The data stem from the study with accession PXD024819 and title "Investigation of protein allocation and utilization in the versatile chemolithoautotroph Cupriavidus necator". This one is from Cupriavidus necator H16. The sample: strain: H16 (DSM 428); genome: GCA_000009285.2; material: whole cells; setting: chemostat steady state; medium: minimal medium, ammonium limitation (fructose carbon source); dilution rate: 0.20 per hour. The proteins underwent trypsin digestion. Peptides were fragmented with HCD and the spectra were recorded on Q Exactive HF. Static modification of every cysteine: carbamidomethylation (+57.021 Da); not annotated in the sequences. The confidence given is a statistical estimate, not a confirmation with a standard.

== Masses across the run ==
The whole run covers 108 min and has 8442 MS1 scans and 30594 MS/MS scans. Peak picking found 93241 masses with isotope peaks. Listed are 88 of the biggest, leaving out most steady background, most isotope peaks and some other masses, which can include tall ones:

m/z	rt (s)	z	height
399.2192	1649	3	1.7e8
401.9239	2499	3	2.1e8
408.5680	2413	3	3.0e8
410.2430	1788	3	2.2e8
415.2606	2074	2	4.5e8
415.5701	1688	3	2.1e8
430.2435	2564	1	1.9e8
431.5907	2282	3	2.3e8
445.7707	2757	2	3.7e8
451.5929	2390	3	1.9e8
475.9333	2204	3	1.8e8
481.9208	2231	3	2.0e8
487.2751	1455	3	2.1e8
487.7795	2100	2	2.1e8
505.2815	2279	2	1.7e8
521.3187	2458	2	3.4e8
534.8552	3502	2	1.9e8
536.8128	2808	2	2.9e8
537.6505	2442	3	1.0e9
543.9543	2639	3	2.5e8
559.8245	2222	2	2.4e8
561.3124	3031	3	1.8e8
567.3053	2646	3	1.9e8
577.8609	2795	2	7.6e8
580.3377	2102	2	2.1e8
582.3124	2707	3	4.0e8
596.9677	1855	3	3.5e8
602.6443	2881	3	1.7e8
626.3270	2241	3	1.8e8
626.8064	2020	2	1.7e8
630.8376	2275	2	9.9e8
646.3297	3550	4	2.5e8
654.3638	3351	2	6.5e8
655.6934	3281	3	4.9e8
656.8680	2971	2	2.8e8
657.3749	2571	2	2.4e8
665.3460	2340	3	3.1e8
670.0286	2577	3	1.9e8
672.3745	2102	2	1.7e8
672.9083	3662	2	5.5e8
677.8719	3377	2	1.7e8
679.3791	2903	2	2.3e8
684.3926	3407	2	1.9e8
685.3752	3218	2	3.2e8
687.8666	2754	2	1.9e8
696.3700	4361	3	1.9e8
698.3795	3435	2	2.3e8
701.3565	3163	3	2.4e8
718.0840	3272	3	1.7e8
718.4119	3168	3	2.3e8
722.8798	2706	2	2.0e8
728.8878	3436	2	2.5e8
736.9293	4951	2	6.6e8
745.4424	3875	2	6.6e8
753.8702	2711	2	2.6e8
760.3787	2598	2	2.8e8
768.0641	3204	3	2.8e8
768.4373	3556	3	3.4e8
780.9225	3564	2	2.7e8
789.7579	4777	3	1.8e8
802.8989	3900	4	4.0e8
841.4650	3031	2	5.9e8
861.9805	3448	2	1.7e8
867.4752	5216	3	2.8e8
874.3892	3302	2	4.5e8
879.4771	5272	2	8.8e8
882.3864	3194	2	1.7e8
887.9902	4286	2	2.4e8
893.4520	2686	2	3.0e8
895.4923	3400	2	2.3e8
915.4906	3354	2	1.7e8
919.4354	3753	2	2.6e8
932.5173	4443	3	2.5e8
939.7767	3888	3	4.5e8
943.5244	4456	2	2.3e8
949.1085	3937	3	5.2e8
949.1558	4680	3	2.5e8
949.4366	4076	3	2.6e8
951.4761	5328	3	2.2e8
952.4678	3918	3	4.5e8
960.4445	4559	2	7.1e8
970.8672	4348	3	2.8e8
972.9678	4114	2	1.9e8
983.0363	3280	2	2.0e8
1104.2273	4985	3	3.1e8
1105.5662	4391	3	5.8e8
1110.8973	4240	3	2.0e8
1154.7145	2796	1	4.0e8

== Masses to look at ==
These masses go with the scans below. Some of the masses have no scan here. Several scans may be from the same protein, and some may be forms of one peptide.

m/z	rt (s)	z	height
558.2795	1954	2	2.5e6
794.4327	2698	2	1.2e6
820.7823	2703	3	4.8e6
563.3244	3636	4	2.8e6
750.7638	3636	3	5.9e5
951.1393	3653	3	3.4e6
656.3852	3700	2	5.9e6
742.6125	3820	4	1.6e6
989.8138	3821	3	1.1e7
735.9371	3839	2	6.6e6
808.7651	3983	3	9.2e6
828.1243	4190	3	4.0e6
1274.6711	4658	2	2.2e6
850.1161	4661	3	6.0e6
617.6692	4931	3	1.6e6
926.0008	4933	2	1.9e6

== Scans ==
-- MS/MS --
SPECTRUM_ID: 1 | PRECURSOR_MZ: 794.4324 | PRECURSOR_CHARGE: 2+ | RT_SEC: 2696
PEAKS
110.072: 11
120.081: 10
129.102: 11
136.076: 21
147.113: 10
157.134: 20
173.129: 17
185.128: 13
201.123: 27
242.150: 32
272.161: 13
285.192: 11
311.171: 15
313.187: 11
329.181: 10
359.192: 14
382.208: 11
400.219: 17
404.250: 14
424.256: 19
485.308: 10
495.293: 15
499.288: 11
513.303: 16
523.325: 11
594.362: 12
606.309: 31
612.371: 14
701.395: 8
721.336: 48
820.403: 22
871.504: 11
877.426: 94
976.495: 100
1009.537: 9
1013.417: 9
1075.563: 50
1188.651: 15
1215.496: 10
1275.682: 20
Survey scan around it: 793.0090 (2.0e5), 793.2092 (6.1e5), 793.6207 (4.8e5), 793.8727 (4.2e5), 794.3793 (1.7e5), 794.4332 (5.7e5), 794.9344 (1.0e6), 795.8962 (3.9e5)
Best hit: ALGASLVVGVN(+0.98)SDASVK
Confidence: very strong
Source protein: D-glycero-beta-D-manno-heptose 1-phosphate adenylyltransferase (hldC, Q0KFD1)
Fragment ions: 129.102 [y1-H2O] | 147.113 [y1] | 157.134 [a2] | 173.129 [int(SL-CO)] | 185.128 [b2] | 201.123 [int(SL)] | 242.150 [b3] | 272.161 [int(ASL)] | 285.192 [a4] | 313.187 [b4] | 329.181 [int(LGAS)] | 382.208 [b5-H2O] | 400.219 [b5] | 404.250 [y4] | 485.308 [a6] | 495.293 [b6-H2O] | 513.303 [b6] | 594.362 [b7-H2O] | 606.309 [y6] | 612.371 [b7] | 721.336 [y7] | 820.403 [y8] | 877.426 [y9] | 976.495 [y10] | 1075.563 [y11] | 1188.651 [y12] | 1275.682 [y13]

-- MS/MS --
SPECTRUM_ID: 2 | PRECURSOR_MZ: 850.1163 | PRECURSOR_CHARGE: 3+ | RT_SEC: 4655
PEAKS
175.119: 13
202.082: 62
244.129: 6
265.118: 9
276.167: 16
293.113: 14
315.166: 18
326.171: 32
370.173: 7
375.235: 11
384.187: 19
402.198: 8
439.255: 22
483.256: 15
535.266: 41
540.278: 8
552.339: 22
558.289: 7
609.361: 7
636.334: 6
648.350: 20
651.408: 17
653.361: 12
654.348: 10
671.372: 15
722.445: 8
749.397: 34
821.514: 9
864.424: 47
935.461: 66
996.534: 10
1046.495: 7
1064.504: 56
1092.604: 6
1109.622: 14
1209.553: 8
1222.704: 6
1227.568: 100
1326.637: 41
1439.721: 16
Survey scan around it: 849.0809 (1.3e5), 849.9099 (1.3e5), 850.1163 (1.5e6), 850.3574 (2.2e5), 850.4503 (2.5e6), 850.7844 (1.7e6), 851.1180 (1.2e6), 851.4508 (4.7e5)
Best hit: SNISVGLPLDLLVYEADTLCVTR
Confidence: very strong
Source protein: Peptidase (E6A55_05970, A0AAE5ZBL4)
Fragment ions: 175.119 [y1] | 202.082 [b2] | 244.129 [int(SVG)] | 265.118 [int(YE-CO)] | 276.167 [y2] | 293.113 [int(YE)] | 315.166 [b3] | 326.171 [int(PLD)] | 375.235 [y3] | 384.187 [b4-H2O] | 402.198 [b4] | 439.255 [int(LPLD)] | 483.256 [b5-H2O] | 535.266 [y4] | 540.278 [b6-H2O] | 552.339 [int(PLDLL)] | 558.289 [b6] | 648.350 [y5] | 651.408 [int(PLDLLV)] | 653.361 [b7-H2O] | 654.348 [b7-NH3] | 671.372 [b7] | 749.397 [y6] | 864.424 [y7] | 935.461 [y8] | 996.534 [b10] | 1046.495 [y9-H2O] | 1064.504 [y9] | 1109.622 [b11] | 1209.553 [y10-H2O] | 1222.704 [b12] | 1227.568 [y10] | 1326.637 [y11] | 1439.721 [y12]

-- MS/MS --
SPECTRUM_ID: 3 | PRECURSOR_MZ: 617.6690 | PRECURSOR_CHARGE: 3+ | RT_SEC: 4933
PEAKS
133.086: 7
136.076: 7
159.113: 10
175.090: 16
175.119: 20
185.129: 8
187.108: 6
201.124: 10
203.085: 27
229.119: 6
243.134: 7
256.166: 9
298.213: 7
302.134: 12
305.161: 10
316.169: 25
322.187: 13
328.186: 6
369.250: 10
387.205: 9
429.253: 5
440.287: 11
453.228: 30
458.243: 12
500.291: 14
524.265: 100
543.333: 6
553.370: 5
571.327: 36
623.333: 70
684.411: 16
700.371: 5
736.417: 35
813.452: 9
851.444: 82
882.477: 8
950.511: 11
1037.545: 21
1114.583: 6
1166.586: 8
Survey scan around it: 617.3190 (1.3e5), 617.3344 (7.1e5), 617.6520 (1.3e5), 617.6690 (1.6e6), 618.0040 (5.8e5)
Best hit: MALLAALESVDLVAMFR isolated at M+1
Confidence: very strong
Source protein: D-glycero-beta-D-manno-heptose 1-phosphate adenylyltransferase (hldC, Q0KFD1)
Fragment ions: 159.113 [int(SV-CO)] | 175.090 [a2] | 175.119 [y1] | 185.129 [int(AL)] | 187.108 [int(SV)] | 201.124 [int(DL-CO)] | 203.085 [b2] | 229.119 [int(DL)] | 243.134 [int(LE)] | 256.166 [int(LAA)] | 298.213 [int(ALL)] | 302.134 [int(SVD)] | 305.161 [y2-NH3] | 316.169 [b3] | 322.187 [y2] | 328.186 [int(VDL)] | 369.250 [int(ALLA)] | 429.253 [b4] | 453.228 [y3] | 500.291 [b5] | 524.265 [y4] | 543.333 [a6] | 571.327 [b6] | 623.333 [y5] | 684.411 [b7] | 736.417 [y6] | 813.452 [b8] | 851.444 [y7] | 882.477 [b9-H2O] | 950.511 [y8] | 1037.545 [y9] | 1114.583 [b11] | 1166.586 [y10]

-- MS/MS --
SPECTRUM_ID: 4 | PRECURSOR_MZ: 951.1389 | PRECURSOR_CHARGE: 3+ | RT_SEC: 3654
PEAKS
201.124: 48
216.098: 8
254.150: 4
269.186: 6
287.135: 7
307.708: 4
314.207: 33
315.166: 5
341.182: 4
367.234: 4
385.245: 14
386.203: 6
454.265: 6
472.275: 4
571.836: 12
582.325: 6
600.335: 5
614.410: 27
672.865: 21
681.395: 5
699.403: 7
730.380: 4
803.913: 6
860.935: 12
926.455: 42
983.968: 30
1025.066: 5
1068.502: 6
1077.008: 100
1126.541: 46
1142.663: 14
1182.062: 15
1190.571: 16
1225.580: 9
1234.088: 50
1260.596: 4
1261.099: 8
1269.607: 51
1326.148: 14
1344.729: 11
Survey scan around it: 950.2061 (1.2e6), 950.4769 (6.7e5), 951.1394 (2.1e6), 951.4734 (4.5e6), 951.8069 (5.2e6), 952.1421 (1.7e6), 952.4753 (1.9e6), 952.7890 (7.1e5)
Best hit: SLIASQVWDMNFDSDSNVIDVAIRR
Confidence: very strong
Source protein: Response regulator (copR, Q0JZ56)
Fragment ions: 201.124 [b2] | 216.098 [int(SQ)] | 287.135 [int(ASQ)] | 307.708 [y5^2+] | 314.207 [b3] | 315.166 [int(SQV)] | 367.234 [b4-H2O] | 385.245 [b4] | 386.203 [int(ASQV)] | 454.265 [b5-H2O] | 472.275 [b5] | 571.836 [y10^2+] | 582.325 [b6-H2O] | 600.335 [b6] | 614.410 [y5] | 672.865 [y12^2+] | 681.395 [b7-H2O] | 699.403 [b7] | 730.380 [y13^2+] | 803.913 [y14^2+] | 860.935 [y15^2+] | 926.455 [y16^2+] | 983.968 [y17^2+] | 1068.502 [y18-NH3^2+] | 1077.008 [y18^2+] | 1126.541 [y19^2+] | 1142.663 [y10] | 1182.062 [y20-NH3^2+] | 1190.571 [y20^2+] | 1225.580 [y21-NH3^2+] | 1234.088 [y21^2+] | 1260.596 [y22-H2O^2+] | 1261.099 [y22-NH3^2+] | 1269.607 [y22^2+] | 1326.148 [y23^2+] | 1344.729 [y12]

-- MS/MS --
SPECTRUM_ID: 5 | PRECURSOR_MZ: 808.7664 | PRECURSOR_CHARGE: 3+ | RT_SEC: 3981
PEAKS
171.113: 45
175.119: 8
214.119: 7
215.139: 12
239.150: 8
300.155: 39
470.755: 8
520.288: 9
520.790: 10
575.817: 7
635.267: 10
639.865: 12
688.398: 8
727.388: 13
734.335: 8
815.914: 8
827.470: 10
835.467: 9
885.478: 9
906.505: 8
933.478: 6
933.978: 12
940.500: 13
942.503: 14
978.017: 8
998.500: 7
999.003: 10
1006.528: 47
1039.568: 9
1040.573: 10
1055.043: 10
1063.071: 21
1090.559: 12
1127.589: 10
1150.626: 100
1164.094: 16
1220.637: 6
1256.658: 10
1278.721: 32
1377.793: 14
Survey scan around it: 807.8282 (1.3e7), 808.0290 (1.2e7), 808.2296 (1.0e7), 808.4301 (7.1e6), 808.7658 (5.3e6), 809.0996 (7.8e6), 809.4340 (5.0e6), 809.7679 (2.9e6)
Best hit: GLELGADDYLVKPFAFSELLAR
Confidence: very strong
Source protein: Response regulator (copR, Q0JZ56)
Fragment ions: 171.113 [b2] | 175.119 [y1] | 300.155 [b3] | 575.817 [y10^2+] | 639.865 [y11^2+] | 688.398 [y6] | 827.470 [y14^2+] | 835.467 [y7] | 906.505 [y8] | 933.978 [y16-NH3^2+] | 942.503 [y16^2+] | 978.017 [y17^2+] | 1006.528 [y18^2+] | 1063.071 [y19^2+] | 1127.589 [y20^2+] | 1150.626 [y10] | 1256.658 [b12-H2O] | 1278.721 [y11] | 1377.793 [y12]

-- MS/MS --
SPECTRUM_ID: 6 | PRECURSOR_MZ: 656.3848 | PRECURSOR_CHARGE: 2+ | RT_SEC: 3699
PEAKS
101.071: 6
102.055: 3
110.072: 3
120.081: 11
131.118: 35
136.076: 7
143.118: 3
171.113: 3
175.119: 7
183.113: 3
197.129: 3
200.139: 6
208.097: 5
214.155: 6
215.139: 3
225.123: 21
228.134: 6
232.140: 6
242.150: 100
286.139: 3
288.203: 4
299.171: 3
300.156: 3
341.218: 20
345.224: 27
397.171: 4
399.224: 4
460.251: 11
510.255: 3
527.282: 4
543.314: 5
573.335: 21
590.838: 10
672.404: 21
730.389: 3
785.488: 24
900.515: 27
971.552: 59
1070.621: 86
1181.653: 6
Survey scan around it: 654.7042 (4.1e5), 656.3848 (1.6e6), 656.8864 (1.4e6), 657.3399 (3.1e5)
Best hit: IQVADLVLDLGR
Confidence: very strong
Source protein: Response regulator (copR, Q0JZ56)
Fragment ions: 101.071 [imm Q] | 143.118 [int(VA-CO)] | 171.113 [int(VA)] | 175.119 [y1] | 200.139 [int(QV-CO)] | 214.155 [a2] | 225.123 [b2-NH3] | 228.134 [int(QV)] | 232.140 [y2] | 242.150 [b2] | 286.139 [int(VAD)] | 299.171 [int(QVA)] | 300.156 [int(ADL)] | 341.218 [b3] | 345.224 [y3] | 399.224 [int(VADL)] | 460.251 [y4] | 510.255 [b5-NH3] | 527.282 [b5] | 573.335 [y5] | 590.838 [y11-H2O^2+] | 672.404 [y6] | 785.488 [y7] | 900.515 [y8] | 971.552 [y9] | 1070.621 [y10] | 1181.653 [y11-NH3]

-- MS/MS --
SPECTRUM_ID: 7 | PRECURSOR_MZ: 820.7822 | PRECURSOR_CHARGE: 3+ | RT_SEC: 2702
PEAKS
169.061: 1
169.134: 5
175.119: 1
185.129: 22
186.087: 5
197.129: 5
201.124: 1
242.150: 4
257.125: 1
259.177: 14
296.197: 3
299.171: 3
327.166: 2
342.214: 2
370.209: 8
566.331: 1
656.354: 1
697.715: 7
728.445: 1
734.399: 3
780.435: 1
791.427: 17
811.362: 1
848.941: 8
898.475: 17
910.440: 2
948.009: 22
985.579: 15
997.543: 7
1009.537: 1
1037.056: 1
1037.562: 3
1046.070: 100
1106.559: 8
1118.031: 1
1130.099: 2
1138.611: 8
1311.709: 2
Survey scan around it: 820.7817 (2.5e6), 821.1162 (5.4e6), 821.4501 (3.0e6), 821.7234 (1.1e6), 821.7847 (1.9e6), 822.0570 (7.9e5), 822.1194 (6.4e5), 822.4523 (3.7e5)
Best hit: ALGQPVVVDNRPGGN(+0.98)GSIAAQLVAR
Confidence: strong
Source protein: Probable extra-cytoplasmic solute receptor (H16_A2384, Q0K942)
Fragment ions: 169.134 [int(PV-CO)] | 175.119 [y1] | 185.129 [b2] | 186.087 [int(GQ)] | 197.129 [int(PV)] | 201.124 [int(SI)] | 242.150 [b3] | 296.197 [int(PVV)] | 299.171 [int(LGQ)] | 342.214 [a4] | 370.209 [b4] | 566.331 [b6] | 656.354 [y14^2+] | 728.445 [y7] | 734.399 [y15^2+] | 791.427 [y16^2+] | 848.941 [y17^2+] | 898.475 [y18^2+] | 948.009 [y19^2+] | 985.579 [y10] | 997.543 [y20^2+] | 1037.056 [y21-H2O^2+] | 1037.562 [y21-NH3^2+] | 1046.070 [y21^2+] | 1130.099 [y23-NH3^2+] | 1138.611 [y23^2+] | 1311.709 [y14]

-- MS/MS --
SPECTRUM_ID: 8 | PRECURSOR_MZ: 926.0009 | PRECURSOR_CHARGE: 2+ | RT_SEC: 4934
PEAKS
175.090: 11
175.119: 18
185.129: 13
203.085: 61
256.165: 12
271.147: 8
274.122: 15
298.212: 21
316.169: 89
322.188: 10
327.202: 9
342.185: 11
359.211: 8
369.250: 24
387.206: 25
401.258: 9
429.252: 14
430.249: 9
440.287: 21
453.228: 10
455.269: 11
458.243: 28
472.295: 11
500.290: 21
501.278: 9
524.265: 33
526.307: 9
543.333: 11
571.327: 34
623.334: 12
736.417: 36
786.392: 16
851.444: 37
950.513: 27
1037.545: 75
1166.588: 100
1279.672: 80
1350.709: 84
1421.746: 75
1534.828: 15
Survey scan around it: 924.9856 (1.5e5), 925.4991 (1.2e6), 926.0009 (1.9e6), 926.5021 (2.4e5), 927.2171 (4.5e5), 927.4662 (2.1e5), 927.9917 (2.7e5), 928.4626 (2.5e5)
Best hit: MALLAALESVDLVAMFR isolated at M+1
Confidence: very strong
Source protein: D-glycero-beta-D-manno-heptose 1-phosphate adenylyltransferase (hldC, Q0KFD1)
Fragment ions: 175.090 [a2] | 175.119 [y1] | 185.129 [int(AL)] | 203.085 [b2] | 256.165 [int(LAA)] | 298.212 [int(ALL)] | 316.169 [b3] | 322.188 [y2] | 369.250 [int(ALLA)] | 401.258 [a4] | 429.252 [b4] | 453.228 [y3] | 472.295 [a5] | 500.290 [b5] | 524.265 [y4] | 543.333 [a6] | 571.327 [b6] | 623.334 [y5] | 736.417 [y6] | 851.444 [y7] | 950.513 [y8] | 1037.545 [y9] | 1166.588 [y10] | 1279.672 [y11] | 1350.709 [y12] | 1421.746 [y13] | 1534.828 [y14]

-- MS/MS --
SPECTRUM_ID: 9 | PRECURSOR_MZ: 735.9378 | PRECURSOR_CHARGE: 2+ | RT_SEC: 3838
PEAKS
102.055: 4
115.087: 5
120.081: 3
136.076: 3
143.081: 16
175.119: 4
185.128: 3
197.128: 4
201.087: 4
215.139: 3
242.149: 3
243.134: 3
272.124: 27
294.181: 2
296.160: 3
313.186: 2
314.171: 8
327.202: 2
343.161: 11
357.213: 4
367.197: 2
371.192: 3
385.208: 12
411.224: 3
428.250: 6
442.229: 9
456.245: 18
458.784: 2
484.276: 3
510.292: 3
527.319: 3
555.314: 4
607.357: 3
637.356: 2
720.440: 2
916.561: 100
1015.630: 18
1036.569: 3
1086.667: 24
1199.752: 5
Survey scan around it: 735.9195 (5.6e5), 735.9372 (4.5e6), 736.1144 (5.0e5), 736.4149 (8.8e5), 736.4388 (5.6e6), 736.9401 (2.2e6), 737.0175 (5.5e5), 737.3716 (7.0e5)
Best hit: AAEIAVPVLFLTAR
Confidence: very strong
Source protein: Response regulator (copR, Q0JZ56)
Fragment ions: 102.055 [imm E] | 115.087 [a2] | 120.081 [imm F] | 143.081 [b2] | 175.119 [y1] | 185.128 [int(IA)] | 197.128 [int(VP)] | 201.087 [int(AE)] | 215.139 [int(LT)] | 243.134 [int(EI)] | 272.124 [b3] | 296.160 [int(AEI-H2O)] | 314.171 [int(AEI)] | 357.213 [a4] | 367.197 [b4-H2O] | 385.208 [b4] | 428.250 [a5] | 456.245 [b5] | 458.784 [y8^2+] | 527.319 [a6] | 555.314 [b6] | 607.357 [y5] | 720.440 [y6] | 916.561 [y8] | 1015.630 [y9] | 1086.667 [y10] | 1199.752 [y11]

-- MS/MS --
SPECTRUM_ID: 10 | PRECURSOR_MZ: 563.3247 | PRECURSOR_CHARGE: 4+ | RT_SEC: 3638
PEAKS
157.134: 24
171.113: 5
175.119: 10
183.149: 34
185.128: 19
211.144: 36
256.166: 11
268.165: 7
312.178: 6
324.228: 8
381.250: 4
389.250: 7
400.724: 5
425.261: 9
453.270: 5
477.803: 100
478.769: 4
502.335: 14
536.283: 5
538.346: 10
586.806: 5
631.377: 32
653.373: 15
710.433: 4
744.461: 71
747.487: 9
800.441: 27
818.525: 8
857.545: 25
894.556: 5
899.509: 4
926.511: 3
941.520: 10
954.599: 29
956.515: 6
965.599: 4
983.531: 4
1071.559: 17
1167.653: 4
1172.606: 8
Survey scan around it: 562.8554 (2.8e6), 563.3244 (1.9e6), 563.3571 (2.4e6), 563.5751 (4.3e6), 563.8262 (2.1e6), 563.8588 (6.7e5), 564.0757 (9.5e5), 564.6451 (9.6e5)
Best hit: IAALPRPLVFTN(+0.98)GVFDILHR
Confidence: very strong
Source protein: D-glycero-beta-D-manno-heptose 1-phosphate adenylyltransferase (hldC, Q0KFD1)
Fragment ions: 157.134 [a2] | 175.119 [y1] | 185.128 [b2] | 256.166 [b3] | 312.178 [y2] | 400.724 [y6^2+] | 425.261 [y3] | 478.769 [y8^2+] | 536.283 [y9^2+] | 538.346 [y4] | 586.806 [y10^2+] | 653.373 [y5] | 710.433 [int(PRPLVF)] | 800.441 [y6] | 899.509 [y7] | 941.520 [y16^2+] | 1071.559 [y9] | 1172.606 [y10]

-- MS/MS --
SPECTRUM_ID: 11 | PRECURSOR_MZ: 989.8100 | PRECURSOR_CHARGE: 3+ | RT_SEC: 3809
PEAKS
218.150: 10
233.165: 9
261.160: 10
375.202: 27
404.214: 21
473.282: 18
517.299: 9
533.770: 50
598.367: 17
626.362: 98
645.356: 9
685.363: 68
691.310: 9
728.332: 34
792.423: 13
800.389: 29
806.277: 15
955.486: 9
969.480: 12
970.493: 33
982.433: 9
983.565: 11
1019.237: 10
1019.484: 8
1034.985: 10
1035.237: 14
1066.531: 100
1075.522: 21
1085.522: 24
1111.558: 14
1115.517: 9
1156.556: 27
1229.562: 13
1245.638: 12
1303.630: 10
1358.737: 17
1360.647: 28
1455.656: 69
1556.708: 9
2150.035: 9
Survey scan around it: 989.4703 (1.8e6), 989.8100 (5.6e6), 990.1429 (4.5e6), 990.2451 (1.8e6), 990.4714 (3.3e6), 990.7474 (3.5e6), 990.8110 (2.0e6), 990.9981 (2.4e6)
Best hit: LFNIYAAGNFVEATPENCYFQIGEAK isolated at M+1
Confidence: very strong
Source protein: Peptidase (E6A55_05970, A0AAE5ZBL4)
Fragment ions: 218.150 [y2] | 233.165 [a2] | 261.160 [b2] | 375.202 [b3] | 404.214 [y4] | 517.299 [y5] | 645.356 [y6] | 728.332 [y12^2+] | 792.423 [y7] | 955.486 [y8] | 1111.558 [b10] | 1115.517 [y9] | 1229.562 [y10] | 1455.656 [y12] | 1556.708 [y13]

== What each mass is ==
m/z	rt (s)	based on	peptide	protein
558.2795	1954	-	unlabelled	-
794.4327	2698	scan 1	ALGASLVVGVN(+0.98)SDASVK	hldC
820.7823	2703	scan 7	ALGQPVVVDNRPGGN(+0.98)GSIAAQLVAR	Probable extra-cytoplasmic solute receptor (Q0K942)
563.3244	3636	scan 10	IAALPRPLVFTN(+0.98)GVFDILHR	hldC
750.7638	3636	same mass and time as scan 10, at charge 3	IAALPRPLVFTN(+0.98)GVFDILHR	hldC
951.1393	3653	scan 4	SLIASQVWDMNFDSDSNVIDVAIRR	copR
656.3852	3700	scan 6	IQVADLVLDLGR	copR
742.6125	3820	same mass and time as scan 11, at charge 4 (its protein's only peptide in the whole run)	LFNIYAAGNFVEATPENCYFQIGEAK isolated at M+1	Peptidase (A0AAE5ZBL4) (rests on one peptide)
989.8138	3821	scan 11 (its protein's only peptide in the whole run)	LFNIYAAGNFVEATPENCYFQIGEAK isolated at M+1	Peptidase (A0AAE5ZBL4) (rests on one peptide)
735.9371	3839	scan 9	AAEIAVPVLFLTAR	copR
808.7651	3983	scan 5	GLELGADDYLVKPFAFSELLAR	copR
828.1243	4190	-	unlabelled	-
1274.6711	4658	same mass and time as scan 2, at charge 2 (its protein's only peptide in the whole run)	SNISVGLPLDLLVYEADTLCVTR	Peptidase (A0AAE5ZBL4) (rests on one peptide)
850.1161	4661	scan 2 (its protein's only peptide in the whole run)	SNISVGLPLDLLVYEADTLCVTR	Peptidase (A0AAE5ZBL4) (rests on one peptide)
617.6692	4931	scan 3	MALLAALESVDLVAMFR isolated at M+1	hldC
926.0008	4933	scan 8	MALLAALESVDLVAMFR isolated at M+1	hldC

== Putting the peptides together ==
- Scans 1, 3, 8 and 10: 3 peptides of D-glycero-beta-D-manno-heptose 1-phosphate adenylyltransferase (hldC, Q0KFD1). These scans cover residues 23-42, 53-69 and 86-102 of its 164 residues.
- Scans 2 and 11: 2 peptides of Peptidase (E6A55_05970, A0AAE5ZBL4). These scans cover residues 125-150 and 183-205 of its 273 residues.
- Scans 4, 5, 6 and 9: 4 peptides of Response regulator (copR, Q0JZ56). These scans cover residues 68-81, 90-111, 128-139 and 173-197 of its 231 residues.